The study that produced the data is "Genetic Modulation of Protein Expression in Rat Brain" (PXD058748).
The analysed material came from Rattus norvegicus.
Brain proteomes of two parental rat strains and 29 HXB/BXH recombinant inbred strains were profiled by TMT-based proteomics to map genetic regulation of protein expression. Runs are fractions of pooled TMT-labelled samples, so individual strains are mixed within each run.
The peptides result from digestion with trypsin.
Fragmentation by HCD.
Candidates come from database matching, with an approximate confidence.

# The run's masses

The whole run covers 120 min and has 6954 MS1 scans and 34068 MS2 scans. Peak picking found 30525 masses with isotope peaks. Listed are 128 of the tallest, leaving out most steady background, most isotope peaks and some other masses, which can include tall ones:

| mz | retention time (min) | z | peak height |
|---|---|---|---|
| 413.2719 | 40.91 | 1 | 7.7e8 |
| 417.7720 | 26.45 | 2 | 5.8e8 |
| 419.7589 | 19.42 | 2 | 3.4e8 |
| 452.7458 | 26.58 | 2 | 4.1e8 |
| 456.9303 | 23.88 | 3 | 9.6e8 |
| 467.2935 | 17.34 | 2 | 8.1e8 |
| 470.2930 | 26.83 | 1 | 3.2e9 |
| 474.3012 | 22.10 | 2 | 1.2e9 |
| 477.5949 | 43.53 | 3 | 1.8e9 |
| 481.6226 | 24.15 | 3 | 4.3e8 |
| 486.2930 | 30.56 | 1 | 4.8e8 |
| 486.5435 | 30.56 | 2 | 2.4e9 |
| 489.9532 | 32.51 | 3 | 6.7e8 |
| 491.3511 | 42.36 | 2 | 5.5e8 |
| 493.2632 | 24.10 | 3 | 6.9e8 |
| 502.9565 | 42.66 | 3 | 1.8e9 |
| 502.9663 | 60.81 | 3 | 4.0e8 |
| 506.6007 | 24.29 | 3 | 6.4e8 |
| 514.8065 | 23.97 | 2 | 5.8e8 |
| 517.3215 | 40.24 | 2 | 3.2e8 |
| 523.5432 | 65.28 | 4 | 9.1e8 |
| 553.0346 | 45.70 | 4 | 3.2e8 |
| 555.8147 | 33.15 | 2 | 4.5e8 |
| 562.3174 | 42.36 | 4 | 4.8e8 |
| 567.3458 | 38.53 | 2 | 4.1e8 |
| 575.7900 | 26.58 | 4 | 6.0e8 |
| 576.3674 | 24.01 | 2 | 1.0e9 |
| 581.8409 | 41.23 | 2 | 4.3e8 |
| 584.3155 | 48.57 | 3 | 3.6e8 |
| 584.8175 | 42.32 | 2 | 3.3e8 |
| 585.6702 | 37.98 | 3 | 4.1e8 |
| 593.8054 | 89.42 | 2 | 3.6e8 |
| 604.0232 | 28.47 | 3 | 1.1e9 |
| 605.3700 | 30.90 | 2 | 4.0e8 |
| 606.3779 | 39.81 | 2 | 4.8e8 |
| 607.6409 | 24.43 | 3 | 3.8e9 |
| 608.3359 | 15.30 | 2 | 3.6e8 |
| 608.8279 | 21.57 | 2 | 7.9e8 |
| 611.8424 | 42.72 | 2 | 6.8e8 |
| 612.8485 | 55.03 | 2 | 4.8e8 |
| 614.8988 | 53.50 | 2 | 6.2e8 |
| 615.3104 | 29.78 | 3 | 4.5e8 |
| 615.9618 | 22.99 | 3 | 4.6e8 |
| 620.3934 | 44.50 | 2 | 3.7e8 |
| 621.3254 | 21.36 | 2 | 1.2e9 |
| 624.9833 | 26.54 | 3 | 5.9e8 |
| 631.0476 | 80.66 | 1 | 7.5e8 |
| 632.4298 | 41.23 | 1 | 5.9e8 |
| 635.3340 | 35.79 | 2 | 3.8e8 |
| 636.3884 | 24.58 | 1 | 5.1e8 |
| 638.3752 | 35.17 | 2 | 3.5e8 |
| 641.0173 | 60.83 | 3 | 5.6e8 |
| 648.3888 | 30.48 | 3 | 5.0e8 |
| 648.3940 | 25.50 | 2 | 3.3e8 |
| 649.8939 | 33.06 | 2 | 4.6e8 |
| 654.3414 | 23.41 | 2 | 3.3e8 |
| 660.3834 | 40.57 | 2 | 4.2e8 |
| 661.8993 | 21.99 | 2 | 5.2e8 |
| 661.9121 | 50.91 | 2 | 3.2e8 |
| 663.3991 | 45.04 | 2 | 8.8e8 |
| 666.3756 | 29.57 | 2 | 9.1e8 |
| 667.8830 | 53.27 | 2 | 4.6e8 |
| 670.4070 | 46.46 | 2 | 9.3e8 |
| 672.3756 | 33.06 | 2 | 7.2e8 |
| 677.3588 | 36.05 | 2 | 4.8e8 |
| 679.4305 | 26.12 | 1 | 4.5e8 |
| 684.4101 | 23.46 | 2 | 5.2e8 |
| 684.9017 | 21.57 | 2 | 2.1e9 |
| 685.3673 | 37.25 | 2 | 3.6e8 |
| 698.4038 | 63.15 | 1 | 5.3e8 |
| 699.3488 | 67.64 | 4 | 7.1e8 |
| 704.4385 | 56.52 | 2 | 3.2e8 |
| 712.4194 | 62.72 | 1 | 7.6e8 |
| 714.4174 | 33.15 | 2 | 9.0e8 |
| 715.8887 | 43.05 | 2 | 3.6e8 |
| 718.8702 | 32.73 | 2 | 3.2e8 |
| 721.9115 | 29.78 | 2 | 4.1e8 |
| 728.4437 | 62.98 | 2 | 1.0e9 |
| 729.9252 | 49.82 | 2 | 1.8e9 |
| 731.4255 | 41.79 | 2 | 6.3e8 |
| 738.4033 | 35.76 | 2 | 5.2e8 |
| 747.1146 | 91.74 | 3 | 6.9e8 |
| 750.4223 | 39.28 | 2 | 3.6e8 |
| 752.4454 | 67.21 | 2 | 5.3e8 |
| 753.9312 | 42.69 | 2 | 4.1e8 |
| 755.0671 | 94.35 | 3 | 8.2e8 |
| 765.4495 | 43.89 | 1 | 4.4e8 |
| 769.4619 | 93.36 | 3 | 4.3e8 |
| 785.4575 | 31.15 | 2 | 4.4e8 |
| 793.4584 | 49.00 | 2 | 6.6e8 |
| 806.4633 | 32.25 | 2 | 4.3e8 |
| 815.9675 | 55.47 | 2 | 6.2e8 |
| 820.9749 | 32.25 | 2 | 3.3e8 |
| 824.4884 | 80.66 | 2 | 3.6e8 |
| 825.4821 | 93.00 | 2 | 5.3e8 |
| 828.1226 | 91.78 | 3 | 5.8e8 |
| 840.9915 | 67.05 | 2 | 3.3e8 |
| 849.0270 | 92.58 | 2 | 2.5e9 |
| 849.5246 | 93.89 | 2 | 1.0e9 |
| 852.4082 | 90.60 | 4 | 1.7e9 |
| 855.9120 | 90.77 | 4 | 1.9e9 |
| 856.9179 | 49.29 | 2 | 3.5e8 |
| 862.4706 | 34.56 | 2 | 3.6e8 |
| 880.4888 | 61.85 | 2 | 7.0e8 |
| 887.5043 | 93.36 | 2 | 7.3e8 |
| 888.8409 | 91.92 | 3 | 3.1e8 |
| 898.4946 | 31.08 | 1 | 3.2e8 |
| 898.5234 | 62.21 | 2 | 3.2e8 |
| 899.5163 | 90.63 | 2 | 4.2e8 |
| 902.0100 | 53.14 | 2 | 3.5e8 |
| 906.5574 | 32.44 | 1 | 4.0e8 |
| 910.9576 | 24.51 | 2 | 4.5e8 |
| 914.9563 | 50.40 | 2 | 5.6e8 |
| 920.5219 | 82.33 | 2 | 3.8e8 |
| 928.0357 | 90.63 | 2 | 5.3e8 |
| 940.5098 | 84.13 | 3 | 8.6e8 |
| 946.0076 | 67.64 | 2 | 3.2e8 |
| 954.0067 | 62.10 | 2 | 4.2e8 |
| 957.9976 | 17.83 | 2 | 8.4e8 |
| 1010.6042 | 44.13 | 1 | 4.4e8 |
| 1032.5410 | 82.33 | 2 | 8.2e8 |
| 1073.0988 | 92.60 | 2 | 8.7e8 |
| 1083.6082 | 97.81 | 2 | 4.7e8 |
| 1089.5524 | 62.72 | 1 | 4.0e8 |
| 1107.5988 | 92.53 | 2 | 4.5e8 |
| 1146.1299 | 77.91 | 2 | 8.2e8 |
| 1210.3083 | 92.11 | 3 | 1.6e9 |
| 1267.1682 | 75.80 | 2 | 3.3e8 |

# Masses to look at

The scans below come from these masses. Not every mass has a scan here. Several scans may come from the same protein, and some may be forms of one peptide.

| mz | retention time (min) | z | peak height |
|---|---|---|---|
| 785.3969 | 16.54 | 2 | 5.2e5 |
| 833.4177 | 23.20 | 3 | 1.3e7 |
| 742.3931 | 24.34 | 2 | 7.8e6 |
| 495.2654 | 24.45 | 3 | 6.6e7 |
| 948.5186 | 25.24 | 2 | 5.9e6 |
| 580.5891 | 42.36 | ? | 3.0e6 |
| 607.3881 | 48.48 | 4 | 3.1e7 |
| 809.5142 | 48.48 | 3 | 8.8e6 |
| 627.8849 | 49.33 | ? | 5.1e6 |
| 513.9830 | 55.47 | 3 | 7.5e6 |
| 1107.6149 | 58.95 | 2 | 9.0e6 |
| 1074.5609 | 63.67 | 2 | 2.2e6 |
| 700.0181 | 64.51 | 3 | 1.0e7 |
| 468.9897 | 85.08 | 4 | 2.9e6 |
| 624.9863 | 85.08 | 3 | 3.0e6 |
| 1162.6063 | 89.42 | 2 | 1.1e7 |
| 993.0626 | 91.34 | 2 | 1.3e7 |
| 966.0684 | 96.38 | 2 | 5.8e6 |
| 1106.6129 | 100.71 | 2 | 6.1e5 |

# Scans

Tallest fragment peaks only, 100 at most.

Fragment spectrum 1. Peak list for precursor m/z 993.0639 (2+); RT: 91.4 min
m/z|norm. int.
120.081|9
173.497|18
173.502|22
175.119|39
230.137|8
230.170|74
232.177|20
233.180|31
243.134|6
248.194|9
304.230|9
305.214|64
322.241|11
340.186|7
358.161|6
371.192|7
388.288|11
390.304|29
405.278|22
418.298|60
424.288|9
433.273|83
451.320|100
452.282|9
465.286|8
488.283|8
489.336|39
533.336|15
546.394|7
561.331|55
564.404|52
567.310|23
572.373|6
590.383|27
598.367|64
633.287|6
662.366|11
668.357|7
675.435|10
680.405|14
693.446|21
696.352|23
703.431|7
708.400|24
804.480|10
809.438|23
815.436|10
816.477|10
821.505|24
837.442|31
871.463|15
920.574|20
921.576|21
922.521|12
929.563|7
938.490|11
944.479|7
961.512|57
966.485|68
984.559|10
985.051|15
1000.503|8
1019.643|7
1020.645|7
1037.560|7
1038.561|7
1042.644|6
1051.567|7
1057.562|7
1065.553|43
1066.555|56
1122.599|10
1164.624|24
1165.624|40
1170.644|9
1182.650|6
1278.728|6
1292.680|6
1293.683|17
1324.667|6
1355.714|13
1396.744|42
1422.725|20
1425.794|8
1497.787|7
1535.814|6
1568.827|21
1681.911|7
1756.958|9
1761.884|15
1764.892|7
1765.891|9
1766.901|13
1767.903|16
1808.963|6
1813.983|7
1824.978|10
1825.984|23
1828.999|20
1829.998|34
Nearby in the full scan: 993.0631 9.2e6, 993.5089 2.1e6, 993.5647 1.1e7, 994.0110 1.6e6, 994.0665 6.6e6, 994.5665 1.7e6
Proposed sequence: [TMTpro]-QQFEEVVQELK[TMTpro]
Confidence in the match: confident
Protein: Pleckstrin homology domain-containing family D member 1 (Plekhd1, B1WBU8)
Annotation:
y1 451.32
y2 564.40
y3 693.45
y4 821.51
y5 920.57
y6 1019.64
b1 433.27
b2 561.33
b3 708.40
b4 837.44
b5 966.49
b6 1065.55
b7 1164.62
b8 1292.68
y2-H2O 546.39
y3-H2O 675.44
y4-NH3 804.48
y10-NH3 1535.81
a1 405.28
a2 533.34
a3 680.41
a5 938.49
a6 1037.56
parent-NH3^2+ 984.56
internal EEV 358.16
internal QEL 371.19
imm. F 120.08
tag ion 305.21
y5 isotope 921.58
y6 isotope 1020.65
a6 isotope 1038.56
b6 isotope 1066.56
Further peaks fit a co-eluting peptide: [TMTpro]-LATPELLEQAQALER [z=2] - y1 175.12, y4 488.28, b2 489.34, b3 590.38, y7 815.44, b5 816.48, b6 929.56, y8 944.48, b7 1042.64, y9 1057.56, y10 1170.64, y12 1396.74, y13 1497.79, y14 1568.83

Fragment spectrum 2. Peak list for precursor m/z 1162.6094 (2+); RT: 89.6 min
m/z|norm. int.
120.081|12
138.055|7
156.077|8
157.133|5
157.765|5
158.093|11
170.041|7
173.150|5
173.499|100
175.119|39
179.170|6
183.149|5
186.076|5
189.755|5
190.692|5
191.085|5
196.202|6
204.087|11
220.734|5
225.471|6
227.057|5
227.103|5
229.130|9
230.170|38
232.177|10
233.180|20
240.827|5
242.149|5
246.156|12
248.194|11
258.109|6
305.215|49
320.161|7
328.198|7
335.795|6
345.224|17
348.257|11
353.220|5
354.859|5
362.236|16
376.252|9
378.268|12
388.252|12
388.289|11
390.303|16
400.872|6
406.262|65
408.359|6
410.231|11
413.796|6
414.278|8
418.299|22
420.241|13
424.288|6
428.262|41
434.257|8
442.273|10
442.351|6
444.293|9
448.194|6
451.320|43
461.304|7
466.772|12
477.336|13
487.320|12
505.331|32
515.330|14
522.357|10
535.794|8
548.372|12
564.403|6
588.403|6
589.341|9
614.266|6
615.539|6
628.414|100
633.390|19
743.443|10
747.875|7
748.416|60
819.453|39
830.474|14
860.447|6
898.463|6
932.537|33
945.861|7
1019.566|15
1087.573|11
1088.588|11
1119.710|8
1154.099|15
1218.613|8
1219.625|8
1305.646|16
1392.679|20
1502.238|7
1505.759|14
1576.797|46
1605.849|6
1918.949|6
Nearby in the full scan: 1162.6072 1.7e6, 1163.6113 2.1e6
Proposed sequence: [TMTpro]-TVQDALSSMQESDIAVVAR
Confidence in the match: confident
Protein: Apolipoprotein C-III (Apoc3, A0ABK0LZU0)
Annotation:
y1 175.12
y2 246.16
y3 345.22
y4 444.29
y5 515.33
y6 628.41
y7 743.44
y8 830.47
y10 1087.57
y11 1218.61
y12 1305.65
y13 1392.68
y14 1505.76
y15 1576.80
y18 1918.95
b1 406.26
b2 505.33
b3 633.39
b4 748.42
b5 819.45
b6 932.54
b7 1019.57
y1-NH3 158.09
y2-NH3 229.13
y3-NH3 328.20
b2-H2O 487.32
b8-H2O 1088.59
b9-H2O 1219.63
a1 378.27
a2 477.34
parent-NH3^2+ 1154.10
internal QE 258.11
tag ion 305.22

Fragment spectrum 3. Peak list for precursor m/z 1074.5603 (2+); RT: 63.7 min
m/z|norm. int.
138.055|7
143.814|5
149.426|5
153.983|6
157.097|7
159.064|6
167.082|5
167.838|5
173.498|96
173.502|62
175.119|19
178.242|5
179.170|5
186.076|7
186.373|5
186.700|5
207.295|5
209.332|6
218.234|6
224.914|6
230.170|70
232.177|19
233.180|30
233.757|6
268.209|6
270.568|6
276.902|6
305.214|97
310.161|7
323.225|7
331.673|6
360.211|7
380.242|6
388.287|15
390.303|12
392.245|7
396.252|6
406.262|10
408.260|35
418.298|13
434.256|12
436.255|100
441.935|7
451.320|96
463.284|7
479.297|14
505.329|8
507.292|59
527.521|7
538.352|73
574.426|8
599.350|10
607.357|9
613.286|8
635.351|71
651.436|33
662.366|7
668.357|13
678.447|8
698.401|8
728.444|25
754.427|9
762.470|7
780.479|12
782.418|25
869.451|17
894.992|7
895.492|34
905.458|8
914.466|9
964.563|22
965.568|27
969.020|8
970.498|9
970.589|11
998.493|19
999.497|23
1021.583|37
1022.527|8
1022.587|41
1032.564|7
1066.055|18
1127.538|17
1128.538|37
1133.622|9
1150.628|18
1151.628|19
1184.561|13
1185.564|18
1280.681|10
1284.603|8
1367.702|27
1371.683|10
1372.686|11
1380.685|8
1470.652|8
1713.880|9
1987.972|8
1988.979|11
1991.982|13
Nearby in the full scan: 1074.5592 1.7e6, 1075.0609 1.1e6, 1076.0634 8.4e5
Proposed sequence: [TMTpro]-MAQFSEEGPSELSK[TMTpro]
Confidence in the match: confident
Protein: Phosphatidylinositol transfer protein, membrane-associated 2 (Pitpnm2, A0A8I6AUE0)
Annotation:
y1 451.32
y2 538.35
y3 651.44
y4 780.48
y6 964.56
y7 1021.58
y8 1150.63
b1 436.26
b2 507.29
b3 635.35
b4 782.42
b5 869.45
b6 998.49
b7 1127.54
b8 1184.56
y4-H2O 762.47
a1 408.26
a2 479.30
a3 607.36
a4 754.43
a6 970.50
parent-NH3^2+ 1066.06
tag ion 305.21
y6 isotope 965.57
b6 isotope 999.50
y7 isotope 1022.59
y8 isotope 1151.63
b8 isotope 1185.56

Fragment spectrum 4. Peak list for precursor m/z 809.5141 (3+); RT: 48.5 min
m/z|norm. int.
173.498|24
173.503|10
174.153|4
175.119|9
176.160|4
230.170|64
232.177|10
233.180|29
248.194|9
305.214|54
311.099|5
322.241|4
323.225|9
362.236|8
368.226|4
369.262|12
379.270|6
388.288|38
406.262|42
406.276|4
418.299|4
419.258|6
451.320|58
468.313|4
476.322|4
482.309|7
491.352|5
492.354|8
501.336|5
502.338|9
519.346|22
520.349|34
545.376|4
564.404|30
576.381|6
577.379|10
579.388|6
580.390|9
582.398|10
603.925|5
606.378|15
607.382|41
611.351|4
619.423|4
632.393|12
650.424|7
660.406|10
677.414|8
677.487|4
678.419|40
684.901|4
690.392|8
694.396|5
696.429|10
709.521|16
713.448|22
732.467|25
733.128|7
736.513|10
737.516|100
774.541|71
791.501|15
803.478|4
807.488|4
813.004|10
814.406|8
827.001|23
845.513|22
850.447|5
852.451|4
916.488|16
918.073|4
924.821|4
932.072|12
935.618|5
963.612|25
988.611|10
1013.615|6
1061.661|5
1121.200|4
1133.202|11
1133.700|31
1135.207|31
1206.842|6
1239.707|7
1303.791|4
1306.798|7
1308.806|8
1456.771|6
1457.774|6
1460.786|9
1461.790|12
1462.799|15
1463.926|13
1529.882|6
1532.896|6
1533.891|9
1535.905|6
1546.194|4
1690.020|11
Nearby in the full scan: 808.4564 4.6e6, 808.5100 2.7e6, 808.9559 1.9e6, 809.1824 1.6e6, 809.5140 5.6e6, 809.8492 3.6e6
Proposed sequence: [TMTpro]-K[TMTpro]PEPC[Carbamidomethyl]K[TMTpro]PILK[TMTpro]
Confidence in the match: confident
Protein: Syntaxin-binding protein 5 (Stxbp5, Q9WU70)
Annotation:
y1 451.32
y2 564.40
y3 677.49
y4 774.54
y5 1206.84
y5^2+ 603.93
y7 1463.93
y7^2+ 732.47
y9 1690.02
y9^2+ 845.51
b1 737.52
b1^2+ 369.26
b3 963.61
b3^2+ 482.31
b6^2+ 827.00
b8^2+ 932.07
b9^2+ 988.61
a1 709.52
a3 935.62
internal PC[Carbamidomethyl]K[TMTpro] 690.39
internal C[Carbamidomethyl]K[TMTpro]PI 803.48
internal PEPC[Carbamidomethyl]K[TMTpro] 916.49
internal PC[Carbamidomethyl]K[TMTpro]PIL 1013.62
tag ion 305.21

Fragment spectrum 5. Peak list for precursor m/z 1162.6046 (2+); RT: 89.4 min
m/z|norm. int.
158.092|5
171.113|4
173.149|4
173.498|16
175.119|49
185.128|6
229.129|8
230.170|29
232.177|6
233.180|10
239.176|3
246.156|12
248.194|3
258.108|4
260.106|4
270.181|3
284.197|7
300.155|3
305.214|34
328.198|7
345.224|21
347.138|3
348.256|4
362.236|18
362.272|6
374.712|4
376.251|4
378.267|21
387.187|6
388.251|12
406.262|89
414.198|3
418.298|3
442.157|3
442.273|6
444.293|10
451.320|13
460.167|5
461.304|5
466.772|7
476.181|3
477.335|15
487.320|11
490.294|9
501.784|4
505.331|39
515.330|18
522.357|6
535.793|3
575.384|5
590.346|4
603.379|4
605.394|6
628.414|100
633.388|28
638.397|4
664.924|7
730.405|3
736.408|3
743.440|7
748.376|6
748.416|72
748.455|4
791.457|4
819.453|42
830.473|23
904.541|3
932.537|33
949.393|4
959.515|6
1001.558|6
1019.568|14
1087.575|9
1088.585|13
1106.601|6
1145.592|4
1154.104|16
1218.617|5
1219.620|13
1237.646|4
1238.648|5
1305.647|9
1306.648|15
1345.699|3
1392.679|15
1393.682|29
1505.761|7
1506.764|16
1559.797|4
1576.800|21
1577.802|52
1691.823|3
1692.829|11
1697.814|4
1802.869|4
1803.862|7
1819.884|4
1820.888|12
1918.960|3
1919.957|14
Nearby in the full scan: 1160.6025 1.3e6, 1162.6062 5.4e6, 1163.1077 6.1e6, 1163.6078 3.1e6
Same precursor as scan 2 and at about the same time. The peaks in common include scan 2's y8, y10, y11, y12, y13, y14, y15 and y18.
Proposed sequence: [TMTpro]-TVQDALSSMQESDIAVVAR
Confidence in the match: confident
Protein: Apolipoprotein C-III (Apoc3, A0ABK0LZU0)
Annotation:
y1 175.12
y2 246.16
y3 345.22
y4 444.29
y5 515.33
y6 628.41
y7 743.44
y8 830.47
y9 959.52
y10 1087.58
y11 1218.62
y12 1305.65
y13 1392.68
y14 1505.76
y15 1576.80
y16 1691.82
y17 1819.88
y18 1918.96
b1 406.26
b2 505.33
b3 633.39
b4 748.42
b5 819.45
b6 932.54
b7 1019.57
b8 1106.60
b9 1237.65
y1-NH3 158.09
y2-NH3 229.13
y3-NH3 328.20
y17-NH3 1802.87
b2-H2O 487.32
b4-H2O 730.41
b7-H2O 1001.56
b8-H2O 1088.59
a1 378.27
a2 477.34
a3 605.39
a5 791.46
a6 904.54
parent-NH3^2+ 1154.10
internal AV 171.11
internal AL 185.13
internal QE 258.11
internal MQ 260.11
internal AVV 270.18
internal IAV 284.20
internal DAL 300.16
internal SMQ 347.14
internal DALS 387.19
internal VQDA 414.20
internal QESD 460.17
internal SMQE 476.18
tag ion 305.21
b9 isotope 1238.65
y17-NH3 isotope 1803.86

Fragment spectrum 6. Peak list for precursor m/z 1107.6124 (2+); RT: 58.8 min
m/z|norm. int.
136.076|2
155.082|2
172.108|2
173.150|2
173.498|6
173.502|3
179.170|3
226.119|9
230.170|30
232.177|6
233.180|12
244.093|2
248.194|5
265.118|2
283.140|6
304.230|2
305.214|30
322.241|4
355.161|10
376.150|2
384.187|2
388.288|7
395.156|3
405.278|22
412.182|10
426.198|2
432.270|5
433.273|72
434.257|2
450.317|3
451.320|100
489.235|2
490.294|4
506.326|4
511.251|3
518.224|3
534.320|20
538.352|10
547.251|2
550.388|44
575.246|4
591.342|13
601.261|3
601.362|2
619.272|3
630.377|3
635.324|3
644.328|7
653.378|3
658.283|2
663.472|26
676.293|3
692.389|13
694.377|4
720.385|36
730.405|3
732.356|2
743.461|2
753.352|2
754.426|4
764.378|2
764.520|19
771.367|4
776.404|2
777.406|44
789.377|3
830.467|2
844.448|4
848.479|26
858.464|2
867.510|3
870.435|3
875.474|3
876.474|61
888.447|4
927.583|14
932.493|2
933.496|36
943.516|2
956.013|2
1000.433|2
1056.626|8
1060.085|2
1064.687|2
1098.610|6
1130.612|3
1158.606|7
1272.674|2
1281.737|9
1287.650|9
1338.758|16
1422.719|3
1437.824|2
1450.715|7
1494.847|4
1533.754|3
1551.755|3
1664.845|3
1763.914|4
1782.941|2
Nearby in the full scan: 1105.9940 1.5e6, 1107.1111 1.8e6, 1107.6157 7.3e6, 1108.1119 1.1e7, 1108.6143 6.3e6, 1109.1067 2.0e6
Proposed sequence: [TMTpro]-QTGEGVGPQEYTLVK[TMTpro]
Confidence in the match: confident
Protein: Leucine--tRNA ligase, cytoplasmic (Lars1, Q5PPJ6)
Annotation:
y1 451.32
y2 550.39
y3 663.47
y4 764.52
y5 927.58
y6 1056.63
y8 1281.74
y9 1338.76
y10 1437.82
y11 1494.85
b1 433.27
b2 534.32
b3 591.34
b4 720.39
b5 777.41
b6 876.47
b7 933.50
b9 1158.61
b10 1287.65
b11 1450.72
b12 1551.76
b13 1664.85
b14 1763.91
b6-H2O 858.46
b12-H2O 1533.75
a1 405.28
a2 506.33
a4 692.39
a6 848.48
a9 1130.61
a11 1422.72
parent-H2O^2+ 1098.61
internal GP 155.08
internal PQ 226.12
internal GEG 244.09
internal YT 265.12
internal GPQ 283.14
internal PQE 355.16
internal GPQE 412.18
internal PQEY 518.22
internal PQEYT 619.27
internal PQEYTL 732.36
imm. Y 136.08
tag ion 305.21

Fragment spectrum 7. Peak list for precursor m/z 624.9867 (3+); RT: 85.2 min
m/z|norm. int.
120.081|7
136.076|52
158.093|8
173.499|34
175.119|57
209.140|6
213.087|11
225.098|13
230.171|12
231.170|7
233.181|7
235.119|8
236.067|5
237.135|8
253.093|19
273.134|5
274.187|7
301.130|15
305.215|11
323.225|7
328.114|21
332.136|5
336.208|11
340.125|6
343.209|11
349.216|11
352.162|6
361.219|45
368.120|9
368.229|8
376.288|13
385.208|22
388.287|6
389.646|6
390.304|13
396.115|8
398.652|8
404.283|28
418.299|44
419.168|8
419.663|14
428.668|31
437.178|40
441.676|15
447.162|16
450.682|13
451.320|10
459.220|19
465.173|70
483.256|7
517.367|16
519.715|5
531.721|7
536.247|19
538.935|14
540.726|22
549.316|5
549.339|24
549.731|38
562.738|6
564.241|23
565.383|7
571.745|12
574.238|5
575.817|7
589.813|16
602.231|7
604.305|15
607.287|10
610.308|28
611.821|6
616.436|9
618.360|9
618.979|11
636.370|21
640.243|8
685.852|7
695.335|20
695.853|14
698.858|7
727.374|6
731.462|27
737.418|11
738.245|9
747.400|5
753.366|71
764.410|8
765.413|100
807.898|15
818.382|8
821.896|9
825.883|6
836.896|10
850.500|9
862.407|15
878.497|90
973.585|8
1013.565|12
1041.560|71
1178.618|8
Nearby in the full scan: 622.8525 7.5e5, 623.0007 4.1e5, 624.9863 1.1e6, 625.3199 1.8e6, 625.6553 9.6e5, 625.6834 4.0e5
Proposed sequence: [TMTpro]-LMSELYHPDDHVL
Confidence in the match: confident
Protein: Translation initiation factor eIF2B subunit beta (Eif2b2, Q62818)
Annotation:
y2 231.17
y3 368.23
y4 483.26
y6 695.34
b1 418.30
b2 549.34
b3 636.37
b4 765.41
b5 878.50
b6 1041.56
b7 1178.62
b7^2+ 589.81
b9^2+ 695.85
b10^2+ 753.37
b11^2+ 821.90
b3-H2O 618.36
b4-H2O 747.40
a1 390.30
a4 737.42
a5 850.50
a6 1013.57
parent-H2O^3+ 618.98
internal PDD 328.11
internal DHV 352.16
internal DDH 368.12
internal HPDD 465.17
internal PDDHV 564.24
imm. Y 136.08
tag ion 305.22

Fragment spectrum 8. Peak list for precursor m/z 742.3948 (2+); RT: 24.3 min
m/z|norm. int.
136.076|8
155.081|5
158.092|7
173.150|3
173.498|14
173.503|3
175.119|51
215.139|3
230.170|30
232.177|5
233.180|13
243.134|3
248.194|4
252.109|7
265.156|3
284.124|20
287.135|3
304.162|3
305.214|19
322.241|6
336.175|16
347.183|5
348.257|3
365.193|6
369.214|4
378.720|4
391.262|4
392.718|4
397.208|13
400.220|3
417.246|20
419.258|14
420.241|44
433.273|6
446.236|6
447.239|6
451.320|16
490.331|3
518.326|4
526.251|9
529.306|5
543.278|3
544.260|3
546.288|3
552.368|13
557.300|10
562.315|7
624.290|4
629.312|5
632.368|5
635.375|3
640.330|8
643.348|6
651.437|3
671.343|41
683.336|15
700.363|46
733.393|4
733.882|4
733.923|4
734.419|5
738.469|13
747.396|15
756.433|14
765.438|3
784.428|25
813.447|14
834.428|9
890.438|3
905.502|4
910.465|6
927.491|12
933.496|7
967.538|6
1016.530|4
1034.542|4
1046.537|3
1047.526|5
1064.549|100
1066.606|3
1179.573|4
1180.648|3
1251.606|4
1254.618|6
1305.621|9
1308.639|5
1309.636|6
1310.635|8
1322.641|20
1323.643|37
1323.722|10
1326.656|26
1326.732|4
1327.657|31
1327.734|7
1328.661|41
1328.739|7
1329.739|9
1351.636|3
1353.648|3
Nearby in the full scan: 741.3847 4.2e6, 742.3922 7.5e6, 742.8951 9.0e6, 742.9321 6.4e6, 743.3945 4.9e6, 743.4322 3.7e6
Proposed sequence: [TMTpro]-DHNIPGELER
Confidence in the match: confident
Protein: Myosin-10 (Myh10, Q9JLT0)
Annotation:
y1 175.12
y2 304.16
y3 417.25
y4 546.29
y6 700.36
y7 813.45
y8 927.49
y9 1064.55
b1 420.24
b2 557.30
b3 671.34
b4 784.43
y1-NH3 158.09
y2-NH3 287.14
y3-NH3 400.22
y6-NH3 683.34
y8-NH3 910.47
y9-H2O 1046.54
y9-NH3 1047.53
a2 529.31
a3 643.35
a4 756.43
parent-H2O^2+ 733.39
parent-NH3^2+ 733.88
internal PGE 284.12
internal HNI 365.19
internal IPGE 397.21
internal PGELE 526.25
tag ion 305.21

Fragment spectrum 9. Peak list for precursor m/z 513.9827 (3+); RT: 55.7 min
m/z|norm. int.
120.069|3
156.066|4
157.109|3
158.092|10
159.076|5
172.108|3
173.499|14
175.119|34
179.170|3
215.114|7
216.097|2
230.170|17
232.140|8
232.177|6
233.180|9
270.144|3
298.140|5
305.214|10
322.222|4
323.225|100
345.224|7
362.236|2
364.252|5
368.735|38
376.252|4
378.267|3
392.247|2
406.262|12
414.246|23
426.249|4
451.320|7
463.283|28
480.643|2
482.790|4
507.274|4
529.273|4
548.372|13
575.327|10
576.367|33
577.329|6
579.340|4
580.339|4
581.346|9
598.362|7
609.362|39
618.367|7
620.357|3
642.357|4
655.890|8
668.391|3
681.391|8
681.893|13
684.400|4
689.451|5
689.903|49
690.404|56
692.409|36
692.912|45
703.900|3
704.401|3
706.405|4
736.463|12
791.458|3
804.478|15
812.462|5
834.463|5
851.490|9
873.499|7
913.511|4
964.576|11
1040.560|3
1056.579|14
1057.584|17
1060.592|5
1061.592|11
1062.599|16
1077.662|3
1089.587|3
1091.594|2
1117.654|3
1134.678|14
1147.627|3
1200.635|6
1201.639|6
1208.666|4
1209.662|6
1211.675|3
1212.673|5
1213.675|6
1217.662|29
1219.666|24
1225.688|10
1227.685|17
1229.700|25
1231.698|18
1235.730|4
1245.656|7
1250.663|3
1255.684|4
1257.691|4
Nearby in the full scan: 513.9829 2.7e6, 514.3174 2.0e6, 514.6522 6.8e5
Proposed sequence: [TMTpro]-SALLDEK[TMTpro]R
Confidence in the match: confident
Protein: Myosin-10 (Myh10, Q9JLT0)
Annotation:
y1 175.12
y3 736.46
y3^2+ 368.74
y4 851.49
y4^2+ 426.25
y5 964.58
y5^2+ 482.79
y6 1077.66
b1 392.25
b2 463.28
b3 576.37
b4 689.45
b5 804.48
y1-H2O 157.11
y1-NH3 158.09
y4-NH3 834.46
a1 364.25
a3 548.37
tag ion 305.21

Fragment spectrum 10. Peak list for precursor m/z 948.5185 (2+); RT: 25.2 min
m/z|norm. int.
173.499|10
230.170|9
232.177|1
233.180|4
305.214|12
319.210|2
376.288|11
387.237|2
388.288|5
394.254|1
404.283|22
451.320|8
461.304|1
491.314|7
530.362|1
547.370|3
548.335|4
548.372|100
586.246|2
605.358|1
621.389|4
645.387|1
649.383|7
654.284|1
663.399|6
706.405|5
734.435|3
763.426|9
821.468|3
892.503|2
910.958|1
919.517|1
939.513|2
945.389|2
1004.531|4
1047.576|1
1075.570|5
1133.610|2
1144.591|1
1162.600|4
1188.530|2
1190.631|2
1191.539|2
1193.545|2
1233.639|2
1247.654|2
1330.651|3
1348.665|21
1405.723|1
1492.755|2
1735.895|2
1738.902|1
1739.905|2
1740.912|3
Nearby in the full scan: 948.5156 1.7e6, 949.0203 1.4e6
Proposed sequence: [TMTpro]-VSGTGGPSGASADPK[TMTpro]
Confidence in the match: confident
Protein: Calsyntenin-3 (Clstn3, Q8R553)
Annotation:
y1 451.32
y2 548.37
y3 663.40
y4 734.44
y5 821.47
y6 892.50
y9 1133.61
y10 1190.63
y11 1247.65
y13 1405.72
y14 1492.76
b1 404.28
b2 491.31
b3 548.34
b4 649.38
b5 706.41
b6 763.43
b9 1004.53
b10 1075.57
b11 1162.60
b12 1233.64
b13 1348.67
y2-H2O 530.36
y3-H2O 645.39
b11-H2O 1144.59
b13-H2O 1330.65
a1 376.29
a4 621.39
a10 1047.58
parent-H2O^2+ 939.51
tag ion 305.21

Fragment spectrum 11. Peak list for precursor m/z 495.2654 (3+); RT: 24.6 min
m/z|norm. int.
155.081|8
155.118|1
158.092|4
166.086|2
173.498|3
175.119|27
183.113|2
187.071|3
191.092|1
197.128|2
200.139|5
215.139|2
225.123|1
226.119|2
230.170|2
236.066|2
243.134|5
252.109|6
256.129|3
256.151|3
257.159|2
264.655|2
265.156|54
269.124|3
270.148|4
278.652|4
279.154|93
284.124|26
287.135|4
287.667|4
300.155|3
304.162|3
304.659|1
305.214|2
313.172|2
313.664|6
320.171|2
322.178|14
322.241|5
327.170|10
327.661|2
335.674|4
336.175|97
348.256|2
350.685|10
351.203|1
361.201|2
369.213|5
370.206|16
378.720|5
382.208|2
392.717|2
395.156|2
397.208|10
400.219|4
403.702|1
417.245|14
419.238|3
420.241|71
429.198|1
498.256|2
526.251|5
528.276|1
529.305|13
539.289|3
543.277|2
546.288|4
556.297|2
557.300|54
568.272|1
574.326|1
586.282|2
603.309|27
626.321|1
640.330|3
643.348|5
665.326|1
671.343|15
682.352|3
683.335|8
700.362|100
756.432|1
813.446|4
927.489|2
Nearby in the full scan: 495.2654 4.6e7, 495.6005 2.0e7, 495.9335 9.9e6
Same neutral mass as scan 8, at another charge and at about the same time. Shared peaks include scan 8's b3, y1, y2, y3, y4, y6, y7 and y8.
Proposed sequence: [TMTpro]-DHNIPGELER
Confidence in the match: confident
Protein: Myosin-10 (Myh10, Q9JLT0)
Annotation:
y1 175.12
y2 304.16
y3 417.25
y4 546.29
y5 603.31
y6 700.36
y6^2+ 350.69
y7 813.45
y8 927.49
b1 420.24
b2 557.30
b2^2+ 279.15
b3 671.34
b3^2+ 336.18
b4^2+ 392.72
y1-NH3 158.09
y2-NH3 287.14
y3-NH3 400.22
y4-H2O 528.28
y5-NH3 586.28
y6-H2O 682.35
y6-NH3 683.34
b2-H2O 539.29
b2-H2O^2+ 270.15
b3-H2O^2+ 327.17
b3-NH3^2+ 327.66
a2 529.31
a3 643.35
internal PG 155.08
internal GE 187.07
internal EL-CO 215.14
internal EL-H2O 225.12
internal EL 243.13
internal HN 252.11
internal PGE 284.12
internal GEL 300.16
internal NIPG 382.21
internal IPGE 397.21
internal GELE 429.20
internal PGELE 526.25
tag ion 305.21

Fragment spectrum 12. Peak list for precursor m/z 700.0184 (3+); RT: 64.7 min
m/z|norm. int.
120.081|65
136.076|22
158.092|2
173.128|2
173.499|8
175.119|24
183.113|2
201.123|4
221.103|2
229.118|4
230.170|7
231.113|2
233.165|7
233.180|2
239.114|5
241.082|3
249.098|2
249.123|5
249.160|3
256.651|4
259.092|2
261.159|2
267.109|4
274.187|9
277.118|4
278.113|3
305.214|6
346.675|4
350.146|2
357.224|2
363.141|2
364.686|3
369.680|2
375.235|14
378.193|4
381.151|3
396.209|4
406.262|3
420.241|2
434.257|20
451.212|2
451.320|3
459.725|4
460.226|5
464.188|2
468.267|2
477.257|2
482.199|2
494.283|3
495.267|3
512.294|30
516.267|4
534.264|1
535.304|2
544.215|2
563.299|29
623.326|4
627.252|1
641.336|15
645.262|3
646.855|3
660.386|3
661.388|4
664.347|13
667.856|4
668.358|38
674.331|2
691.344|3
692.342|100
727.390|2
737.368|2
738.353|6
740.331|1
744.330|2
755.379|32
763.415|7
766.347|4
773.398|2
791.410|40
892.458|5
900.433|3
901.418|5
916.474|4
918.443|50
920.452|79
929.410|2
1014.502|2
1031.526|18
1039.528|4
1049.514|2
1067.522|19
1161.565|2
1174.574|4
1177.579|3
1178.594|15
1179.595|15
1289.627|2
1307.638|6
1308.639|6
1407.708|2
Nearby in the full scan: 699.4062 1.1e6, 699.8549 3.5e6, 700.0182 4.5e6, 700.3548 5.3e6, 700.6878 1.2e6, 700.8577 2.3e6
Proposed sequence: [TMTpro]-EEEVEFLYNEHTVR
Confidence in the match: confident
Protein: Isoleucine--tRNA ligase, cytoplasmic (Iars1, F1LS86)
Annotation:
y1 175.12
y2 274.19
y3 375.24
y4 512.29
y4^2+ 256.65
y5 641.34
y6 755.38
y6^2+ 378.19
y7 918.44
y7^2+ 459.73
y8 1031.53
y8^2+ 516.27
y9 1178.59
y10 1307.64
b1 434.26
b2 563.30
b3 692.34
b4 791.41
b5 920.45
b6 1067.52
y1-NH3 158.09
y3-H2O 357.22
y4-H2O 494.28
y4-NH3 495.27
y5-H2O 623.33
y6-H2O 737.37
y6-NH3 738.35
y6-NH3^2+ 369.68
y7-H2O 900.43
y7-NH3 901.42
y7-NH3^2+ 451.21
y8-NH3 1014.50
y9-NH3 1161.57
y10-H2O 1289.63
b3-H2O 674.33
b4-H2O 773.40
b6-H2O 1049.51
a1 406.26
a2 535.30
a3 664.35
a4 763.42
a5 892.46
a6 1039.53
internal TV-CO 173.13
internal TV-H2O 183.11
internal TV 201.12
internal HT-H2O 221.10
internal EV 229.12
internal FL-CO 233.17
internal HT 239.11
internal EE-H2O 241.08
internal EH-H2O 249.10
internal EF-CO 249.12
internal EE 259.09
internal FL 261.16
internal EH 267.11
internal EF 277.12
internal YN 278.11
internal NEH-H2O 363.14
internal NEH 381.15
internal NEHT 482.20
internal YNEH 544.22
imm. F 120.08
imm. Y 136.08
tag ion 305.21
y7^2+ isotope 460.23
y9 isotope 1179.60
y10 isotope 1308.64

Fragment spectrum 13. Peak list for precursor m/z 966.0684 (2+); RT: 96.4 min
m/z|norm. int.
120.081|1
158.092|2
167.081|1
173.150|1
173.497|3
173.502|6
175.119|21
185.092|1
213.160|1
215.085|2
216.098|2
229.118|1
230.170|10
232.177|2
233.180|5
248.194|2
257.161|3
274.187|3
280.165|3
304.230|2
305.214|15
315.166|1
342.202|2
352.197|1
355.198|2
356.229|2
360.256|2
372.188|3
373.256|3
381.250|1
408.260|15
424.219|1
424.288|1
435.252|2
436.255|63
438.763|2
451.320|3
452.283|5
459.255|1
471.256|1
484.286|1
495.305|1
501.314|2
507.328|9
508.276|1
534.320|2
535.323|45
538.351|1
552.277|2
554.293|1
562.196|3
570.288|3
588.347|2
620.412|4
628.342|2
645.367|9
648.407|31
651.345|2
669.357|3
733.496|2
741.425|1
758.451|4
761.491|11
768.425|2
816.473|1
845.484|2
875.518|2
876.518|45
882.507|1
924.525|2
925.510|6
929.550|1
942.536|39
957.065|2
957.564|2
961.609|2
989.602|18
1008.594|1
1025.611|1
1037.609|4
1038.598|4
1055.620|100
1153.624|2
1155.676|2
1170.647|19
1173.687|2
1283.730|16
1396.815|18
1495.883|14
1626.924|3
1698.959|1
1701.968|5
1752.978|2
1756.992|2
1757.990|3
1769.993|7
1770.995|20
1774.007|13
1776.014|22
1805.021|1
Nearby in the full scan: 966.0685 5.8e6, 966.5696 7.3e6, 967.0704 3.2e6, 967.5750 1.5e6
Proposed sequence: [TMTpro]-MVLLDLPSIGSQVVR
Confidence in the match: confident
Protein: Vacuolar protein sorting-associated protein 53 homolog (Vps53, A6HGU5)
Annotation:
y1 175.12
y2 274.19
y3 373.26
y4 501.31
y5 588.35
y6 645.37
y7 758.45
y8 845.48
y9 942.54
y10 1055.62
y11 1170.65
y12 1283.73
y13 1396.82
y14 1495.88
b1 436.26
b2 535.32
b3 648.41
b4 761.49
b5 876.52
b6 989.60
b8 1173.69
y1-NH3 158.09
y2-NH3 257.16
y3-NH3 356.23
y4-NH3 484.29
y6-NH3 628.34
y7-NH3 741.43
y9-H2O 924.53
y9-NH3 925.51
y10-H2O 1037.61
y10-NH3 1038.60
y11-NH3 1153.62
b8-H2O 1155.68
a1 408.26
a2 507.33
a3 620.41
a4 733.50
a6 961.61
parent-H2O^2+ 957.07
parent-NH3^2+ 957.56
internal PS-H2O 167.08
internal PS 185.09
internal VL 213.16
internal SQ 216.10
internal LD 229.12
internal SQV 315.17
internal LLD 342.20
internal PSIG 355.20
internal GSQV 372.19
internal PSIGSQ 570.29
tag ion 305.21

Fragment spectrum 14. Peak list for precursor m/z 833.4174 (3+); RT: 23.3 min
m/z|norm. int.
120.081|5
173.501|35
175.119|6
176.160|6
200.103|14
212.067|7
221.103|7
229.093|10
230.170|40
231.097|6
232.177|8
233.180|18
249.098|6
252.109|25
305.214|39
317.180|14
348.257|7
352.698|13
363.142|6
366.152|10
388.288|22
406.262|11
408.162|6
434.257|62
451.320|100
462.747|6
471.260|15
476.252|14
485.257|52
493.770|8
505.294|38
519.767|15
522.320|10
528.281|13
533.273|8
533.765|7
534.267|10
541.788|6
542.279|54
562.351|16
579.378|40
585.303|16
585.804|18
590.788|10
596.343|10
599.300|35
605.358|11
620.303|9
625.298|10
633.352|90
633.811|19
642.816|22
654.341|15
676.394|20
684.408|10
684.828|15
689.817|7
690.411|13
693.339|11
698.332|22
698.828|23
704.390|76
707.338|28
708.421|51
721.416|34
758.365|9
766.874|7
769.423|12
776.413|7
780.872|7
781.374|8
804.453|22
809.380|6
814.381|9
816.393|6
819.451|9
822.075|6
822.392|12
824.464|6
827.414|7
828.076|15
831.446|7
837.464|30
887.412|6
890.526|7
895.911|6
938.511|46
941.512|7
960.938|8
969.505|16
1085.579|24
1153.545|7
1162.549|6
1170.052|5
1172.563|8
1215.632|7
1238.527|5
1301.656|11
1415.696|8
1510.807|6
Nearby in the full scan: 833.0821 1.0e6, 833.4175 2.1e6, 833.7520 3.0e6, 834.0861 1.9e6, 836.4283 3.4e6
Proposed sequence: [TMTpro]-EAQAQHNNSEFTEEQK[TMTpro]
Confidence in the match: confident
Protein: Axin interactor, dorsalization-associated protein (Aida, B1WBV1)
Annotation:
y1 451.32
y2 579.38
y3 708.42
y4 837.46
y5 938.51
y6 1085.58
y8 1301.66
y9 1415.70
b1 434.26
b2 505.29
b3 633.35
b4 704.39
b6 969.51
b6^2+ 485.26
b7^2+ 542.28
b8^2+ 599.30
b9^2+ 642.82
b10^2+ 707.34
b11^2+ 780.87
b13^2+ 895.91
y2-NH3 562.35
y3-H2O 690.41
y4-H2O 819.45
b6-H2O^2+ 476.25
b7-H2O^2+ 533.27
b7-NH3^2+ 533.77
b8-NH3^2+ 590.79
b9-H2O^2+ 633.81
b10-H2O^2+ 698.33
b10-NH3^2+ 698.83
b12-H2O^2+ 822.39
a1 406.26
a3 605.36
a4 676.39
a6 941.51
parent-H2O^3+ 827.41
internal AQ 200.10
internal NN 229.09
internal TE 231.10
internal HN 252.11
internal HNN 366.15
imm. F 120.08
tag ion 305.21
b11^2+ isotope 781.37

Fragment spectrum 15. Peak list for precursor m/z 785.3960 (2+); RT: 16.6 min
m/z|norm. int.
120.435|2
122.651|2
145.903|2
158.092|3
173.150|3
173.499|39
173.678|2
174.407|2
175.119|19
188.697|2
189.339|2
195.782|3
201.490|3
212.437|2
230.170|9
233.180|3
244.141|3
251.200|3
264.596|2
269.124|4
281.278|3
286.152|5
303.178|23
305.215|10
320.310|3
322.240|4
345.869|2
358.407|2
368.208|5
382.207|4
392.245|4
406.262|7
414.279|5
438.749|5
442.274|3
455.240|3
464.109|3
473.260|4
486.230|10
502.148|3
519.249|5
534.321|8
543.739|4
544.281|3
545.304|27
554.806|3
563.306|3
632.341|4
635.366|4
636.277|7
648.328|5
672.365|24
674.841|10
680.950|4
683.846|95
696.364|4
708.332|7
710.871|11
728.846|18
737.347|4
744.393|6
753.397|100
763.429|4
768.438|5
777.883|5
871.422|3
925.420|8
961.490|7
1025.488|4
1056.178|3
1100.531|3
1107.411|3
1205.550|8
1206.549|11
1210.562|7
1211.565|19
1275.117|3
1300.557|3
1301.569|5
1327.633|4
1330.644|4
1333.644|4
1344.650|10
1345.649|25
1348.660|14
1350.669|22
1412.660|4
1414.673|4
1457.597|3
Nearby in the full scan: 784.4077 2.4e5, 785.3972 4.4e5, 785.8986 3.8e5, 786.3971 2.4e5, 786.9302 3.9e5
Proposed sequence: [TMTpro]-TQTQM[Oxidation]DLEQR
Confidence in the match: fairly confident
Protein: Phosphatidylinositol transfer protein, membrane-associated 2 (Pitpnm2, A0A8I6AUE0)
Annotation:
y1 175.12
y2 303.18
y4 545.30
b1 406.26
b2 534.32
b3 635.37
b4 763.43
b6 1025.49
y1-NH3 158.09
y2-NH3 286.15
y7-CH4SO 871.42
y9-CH4SO 1100.53
b6-CH4SO 961.49
parent-CH4SO^2+ 753.40
tag ion 305.22

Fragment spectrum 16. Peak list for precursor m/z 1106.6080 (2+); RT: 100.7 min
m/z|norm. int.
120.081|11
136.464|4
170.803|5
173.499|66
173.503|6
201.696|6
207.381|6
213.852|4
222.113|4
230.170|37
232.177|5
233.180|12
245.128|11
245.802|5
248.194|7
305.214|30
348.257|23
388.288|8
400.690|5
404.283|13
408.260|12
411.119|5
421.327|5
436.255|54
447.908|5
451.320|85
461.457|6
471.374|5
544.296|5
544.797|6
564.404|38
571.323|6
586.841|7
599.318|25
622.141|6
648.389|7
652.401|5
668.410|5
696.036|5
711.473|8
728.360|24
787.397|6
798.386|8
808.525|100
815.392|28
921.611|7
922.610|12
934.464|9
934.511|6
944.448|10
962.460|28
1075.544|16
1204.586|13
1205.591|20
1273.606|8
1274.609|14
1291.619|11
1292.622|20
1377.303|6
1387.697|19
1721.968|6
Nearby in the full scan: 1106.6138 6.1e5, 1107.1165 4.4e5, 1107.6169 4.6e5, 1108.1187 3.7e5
Proposed sequence: [TMTpro]-MYESFIESLPFLK[TMTpro]
Confidence in the match: fairly confident
Protein: cAMP-dependent protein kinase type II-beta regulatory subunit (Prkar2b, P12369)
Annotation:
y1 451.32
y2 564.40
y3 711.47
y4 808.53
y5 921.61
b1 436.26
b2 599.32
b3 728.36
b4 815.39
b5 962.46
b6 1075.54
b7 1204.59
b8 1291.62
b5-H2O 944.45
b8-H2O 1273.61
a1 408.26
a2 571.32
a4 787.40
a5 934.46
internal PF 245.13
imm. F 120.08
tag ion 305.21

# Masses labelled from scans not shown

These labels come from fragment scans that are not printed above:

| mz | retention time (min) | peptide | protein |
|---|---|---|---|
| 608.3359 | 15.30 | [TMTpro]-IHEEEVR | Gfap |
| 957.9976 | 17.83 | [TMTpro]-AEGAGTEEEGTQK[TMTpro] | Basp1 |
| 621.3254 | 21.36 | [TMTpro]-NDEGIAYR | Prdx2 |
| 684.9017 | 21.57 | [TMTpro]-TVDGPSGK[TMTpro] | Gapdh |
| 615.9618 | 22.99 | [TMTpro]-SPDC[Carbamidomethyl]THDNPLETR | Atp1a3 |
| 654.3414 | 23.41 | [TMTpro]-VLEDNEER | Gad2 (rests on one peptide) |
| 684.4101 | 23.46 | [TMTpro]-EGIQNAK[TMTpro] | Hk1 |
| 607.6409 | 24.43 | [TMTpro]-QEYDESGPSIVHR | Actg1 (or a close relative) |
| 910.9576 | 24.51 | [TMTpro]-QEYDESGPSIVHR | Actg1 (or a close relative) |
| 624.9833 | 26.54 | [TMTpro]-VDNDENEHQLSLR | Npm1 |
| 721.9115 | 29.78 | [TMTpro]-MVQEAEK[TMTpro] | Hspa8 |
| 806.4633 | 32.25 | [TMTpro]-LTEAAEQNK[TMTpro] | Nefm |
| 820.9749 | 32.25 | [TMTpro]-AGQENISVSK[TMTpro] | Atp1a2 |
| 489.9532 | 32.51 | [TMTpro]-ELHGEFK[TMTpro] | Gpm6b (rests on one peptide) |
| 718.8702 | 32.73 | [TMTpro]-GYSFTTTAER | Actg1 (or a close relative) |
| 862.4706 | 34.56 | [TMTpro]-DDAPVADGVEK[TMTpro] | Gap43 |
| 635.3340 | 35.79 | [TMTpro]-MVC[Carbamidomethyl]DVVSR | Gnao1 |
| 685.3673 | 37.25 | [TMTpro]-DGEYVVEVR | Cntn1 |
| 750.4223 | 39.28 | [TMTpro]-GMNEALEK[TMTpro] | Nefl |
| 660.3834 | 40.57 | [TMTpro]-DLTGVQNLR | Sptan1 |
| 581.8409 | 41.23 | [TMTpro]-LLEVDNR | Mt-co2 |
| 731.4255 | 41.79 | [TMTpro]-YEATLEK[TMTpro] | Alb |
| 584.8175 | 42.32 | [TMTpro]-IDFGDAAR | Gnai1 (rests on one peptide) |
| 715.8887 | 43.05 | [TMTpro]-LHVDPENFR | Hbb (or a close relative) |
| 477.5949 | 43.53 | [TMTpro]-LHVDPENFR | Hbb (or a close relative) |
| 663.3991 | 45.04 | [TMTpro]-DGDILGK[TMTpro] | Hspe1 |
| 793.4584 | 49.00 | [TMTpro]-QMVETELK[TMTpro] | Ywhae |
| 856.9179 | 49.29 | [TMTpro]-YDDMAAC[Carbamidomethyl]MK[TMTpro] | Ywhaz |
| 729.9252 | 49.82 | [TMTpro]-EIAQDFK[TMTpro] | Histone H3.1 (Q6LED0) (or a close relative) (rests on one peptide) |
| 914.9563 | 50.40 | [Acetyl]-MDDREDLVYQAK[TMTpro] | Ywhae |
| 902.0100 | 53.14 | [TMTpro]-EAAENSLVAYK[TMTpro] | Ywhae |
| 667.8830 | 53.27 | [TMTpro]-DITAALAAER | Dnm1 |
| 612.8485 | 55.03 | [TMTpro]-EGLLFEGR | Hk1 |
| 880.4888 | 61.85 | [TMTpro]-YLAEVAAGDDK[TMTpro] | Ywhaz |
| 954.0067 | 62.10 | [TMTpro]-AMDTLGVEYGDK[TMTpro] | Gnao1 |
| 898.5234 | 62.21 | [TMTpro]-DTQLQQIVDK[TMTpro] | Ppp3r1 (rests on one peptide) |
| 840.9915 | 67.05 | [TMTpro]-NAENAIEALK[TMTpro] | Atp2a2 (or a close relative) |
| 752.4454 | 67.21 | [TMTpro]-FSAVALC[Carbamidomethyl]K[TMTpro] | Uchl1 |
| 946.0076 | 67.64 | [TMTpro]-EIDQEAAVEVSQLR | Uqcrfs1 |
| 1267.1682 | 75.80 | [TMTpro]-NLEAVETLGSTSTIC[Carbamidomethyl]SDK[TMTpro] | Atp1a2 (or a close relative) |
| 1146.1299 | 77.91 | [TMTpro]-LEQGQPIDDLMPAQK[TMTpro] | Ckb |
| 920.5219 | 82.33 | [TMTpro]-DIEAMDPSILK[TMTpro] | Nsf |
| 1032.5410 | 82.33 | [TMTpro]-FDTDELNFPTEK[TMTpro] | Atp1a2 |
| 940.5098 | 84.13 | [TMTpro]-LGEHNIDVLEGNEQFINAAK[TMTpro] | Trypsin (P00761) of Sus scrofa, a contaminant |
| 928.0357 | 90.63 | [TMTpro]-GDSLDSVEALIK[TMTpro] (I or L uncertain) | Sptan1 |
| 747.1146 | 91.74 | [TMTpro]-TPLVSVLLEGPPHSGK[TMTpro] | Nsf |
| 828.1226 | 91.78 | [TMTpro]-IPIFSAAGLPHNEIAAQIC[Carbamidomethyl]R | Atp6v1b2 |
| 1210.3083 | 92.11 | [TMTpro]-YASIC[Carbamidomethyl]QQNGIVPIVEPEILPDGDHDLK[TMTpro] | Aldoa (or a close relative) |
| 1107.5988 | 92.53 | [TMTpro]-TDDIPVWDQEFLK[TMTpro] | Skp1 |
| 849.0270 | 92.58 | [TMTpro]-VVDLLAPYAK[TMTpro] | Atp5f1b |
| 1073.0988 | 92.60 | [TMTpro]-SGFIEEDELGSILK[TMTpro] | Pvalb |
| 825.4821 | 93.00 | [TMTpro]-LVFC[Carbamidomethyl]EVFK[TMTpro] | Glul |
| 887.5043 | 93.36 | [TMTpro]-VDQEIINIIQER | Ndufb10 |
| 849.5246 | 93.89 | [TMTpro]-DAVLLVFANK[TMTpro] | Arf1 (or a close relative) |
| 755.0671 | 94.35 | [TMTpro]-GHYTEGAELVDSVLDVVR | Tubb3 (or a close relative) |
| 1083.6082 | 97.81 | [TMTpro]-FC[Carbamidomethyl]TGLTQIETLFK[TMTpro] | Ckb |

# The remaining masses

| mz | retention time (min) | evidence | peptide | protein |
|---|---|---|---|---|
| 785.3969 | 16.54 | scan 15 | [TMTpro]-TQTQM[Oxidation]DLEQR | Pitpnm2 |
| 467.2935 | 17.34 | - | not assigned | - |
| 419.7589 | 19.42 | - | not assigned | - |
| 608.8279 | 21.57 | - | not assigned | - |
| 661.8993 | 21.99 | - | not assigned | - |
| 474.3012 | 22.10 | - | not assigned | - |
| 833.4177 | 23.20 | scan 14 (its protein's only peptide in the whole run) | [TMTpro]-EAQAQHNNSEFTEEQK[TMTpro] | Aida (rests on one peptide) |
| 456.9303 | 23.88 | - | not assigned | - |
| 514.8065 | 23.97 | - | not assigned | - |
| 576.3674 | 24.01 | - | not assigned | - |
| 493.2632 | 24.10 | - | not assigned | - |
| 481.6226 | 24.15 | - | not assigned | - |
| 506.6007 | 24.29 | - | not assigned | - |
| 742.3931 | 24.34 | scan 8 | [TMTpro]-DHNIPGELER | Myh10 |
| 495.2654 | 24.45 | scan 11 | [TMTpro]-DHNIPGELER | Myh10 |
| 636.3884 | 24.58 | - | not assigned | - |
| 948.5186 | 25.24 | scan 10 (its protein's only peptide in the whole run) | [TMTpro]-VSGTGGPSGASADPK[TMTpro] | Clstn3 (rests on one peptide) |
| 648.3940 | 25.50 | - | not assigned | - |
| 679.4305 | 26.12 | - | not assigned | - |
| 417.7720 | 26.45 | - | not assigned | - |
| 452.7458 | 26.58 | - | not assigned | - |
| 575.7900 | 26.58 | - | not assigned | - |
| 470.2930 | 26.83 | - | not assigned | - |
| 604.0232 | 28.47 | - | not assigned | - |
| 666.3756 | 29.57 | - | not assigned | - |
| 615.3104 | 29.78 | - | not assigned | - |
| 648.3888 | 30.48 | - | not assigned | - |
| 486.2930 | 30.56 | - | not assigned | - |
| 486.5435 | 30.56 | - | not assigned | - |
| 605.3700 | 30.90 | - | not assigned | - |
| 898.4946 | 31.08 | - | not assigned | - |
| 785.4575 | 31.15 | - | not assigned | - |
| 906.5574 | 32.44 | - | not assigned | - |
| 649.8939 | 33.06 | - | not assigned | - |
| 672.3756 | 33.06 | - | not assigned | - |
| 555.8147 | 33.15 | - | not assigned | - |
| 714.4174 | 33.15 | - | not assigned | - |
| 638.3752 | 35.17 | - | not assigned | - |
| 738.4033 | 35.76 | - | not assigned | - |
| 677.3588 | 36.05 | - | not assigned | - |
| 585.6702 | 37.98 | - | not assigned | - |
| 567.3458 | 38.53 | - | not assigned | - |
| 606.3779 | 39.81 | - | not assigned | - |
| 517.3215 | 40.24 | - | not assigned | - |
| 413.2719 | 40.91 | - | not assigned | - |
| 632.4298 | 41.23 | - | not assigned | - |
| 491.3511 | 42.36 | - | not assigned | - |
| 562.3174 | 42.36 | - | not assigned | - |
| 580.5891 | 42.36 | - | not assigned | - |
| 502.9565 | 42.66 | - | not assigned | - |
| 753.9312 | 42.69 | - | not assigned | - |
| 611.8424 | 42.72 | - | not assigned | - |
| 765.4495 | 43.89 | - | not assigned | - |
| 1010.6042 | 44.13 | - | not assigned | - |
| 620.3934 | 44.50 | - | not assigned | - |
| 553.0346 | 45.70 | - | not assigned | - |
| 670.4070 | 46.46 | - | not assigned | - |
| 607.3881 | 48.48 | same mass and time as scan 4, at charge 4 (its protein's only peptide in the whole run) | [TMTpro]-K[TMTpro]PEPC[Carbamidomethyl]K[TMTpro]PILK[TMTpro] | Stxbp5 (rests on one peptide) |
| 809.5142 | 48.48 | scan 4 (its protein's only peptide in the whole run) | [TMTpro]-K[TMTpro]PEPC[Carbamidomethyl]K[TMTpro]PILK[TMTpro] | Stxbp5 (rests on one peptide) |
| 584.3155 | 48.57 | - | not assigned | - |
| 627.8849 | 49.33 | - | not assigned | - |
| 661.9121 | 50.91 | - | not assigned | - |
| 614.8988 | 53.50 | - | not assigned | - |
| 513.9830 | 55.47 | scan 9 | [TMTpro]-SALLDEK[TMTpro]R | Myh10 |
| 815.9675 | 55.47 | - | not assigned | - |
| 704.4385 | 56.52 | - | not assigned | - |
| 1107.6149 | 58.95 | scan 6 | [TMTpro]-QTGEGVGPQEYTLVK[TMTpro] | Lars1 |
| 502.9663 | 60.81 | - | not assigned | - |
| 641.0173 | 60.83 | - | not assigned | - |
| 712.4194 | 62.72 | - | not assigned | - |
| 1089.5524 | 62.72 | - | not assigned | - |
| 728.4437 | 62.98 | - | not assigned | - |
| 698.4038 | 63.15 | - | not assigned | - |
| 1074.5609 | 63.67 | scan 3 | [TMTpro]-MAQFSEEGPSELSK[TMTpro] | Pitpnm2 |
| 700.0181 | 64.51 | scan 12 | [TMTpro]-EEEVEFLYNEHTVR | Iars1 |
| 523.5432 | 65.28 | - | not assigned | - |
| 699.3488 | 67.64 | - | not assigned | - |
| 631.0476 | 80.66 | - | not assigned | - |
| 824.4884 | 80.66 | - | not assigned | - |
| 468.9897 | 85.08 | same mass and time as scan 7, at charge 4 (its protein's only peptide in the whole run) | [TMTpro]-LMSELYHPDDHVL | Eif2b2 (rests on one peptide) |
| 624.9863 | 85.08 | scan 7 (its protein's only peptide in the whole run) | [TMTpro]-LMSELYHPDDHVL | Eif2b2 (rests on one peptide) |
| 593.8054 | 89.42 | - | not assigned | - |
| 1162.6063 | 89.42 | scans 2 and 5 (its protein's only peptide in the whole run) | [TMTpro]-TVQDALSSMQESDIAVVAR | Apoc3 (rests on one peptide) |
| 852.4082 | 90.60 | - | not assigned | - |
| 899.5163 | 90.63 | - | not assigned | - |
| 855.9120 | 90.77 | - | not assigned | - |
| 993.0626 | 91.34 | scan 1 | [TMTpro]-QQFEEVVQELK[TMTpro] | Plekhd1 |
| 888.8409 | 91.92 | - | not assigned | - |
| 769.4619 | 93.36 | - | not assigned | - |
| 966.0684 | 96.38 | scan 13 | [TMTpro]-MVLLDLPSIGSQVVR | Vps53 |
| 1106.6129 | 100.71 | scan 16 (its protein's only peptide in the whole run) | [TMTpro]-MYESFIESLPFLK[TMTpro] | Prkar2b (rests on one peptide) |

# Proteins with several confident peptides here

- Scans 3 and 15: 2 peptides of Phosphatidylinositol transfer protein, membrane-associated 2 (Pitpnm2, A0A8I6AUE0). These scans cover residues 257-270 and 1347-1356 of its 1385 residues.
- Scans 8, 9 and 11: 2 peptides of Myosin-10 (Myh10, Q9JLT0). These scans cover residues 207-216 and 1725-1732 of its 1976 residues.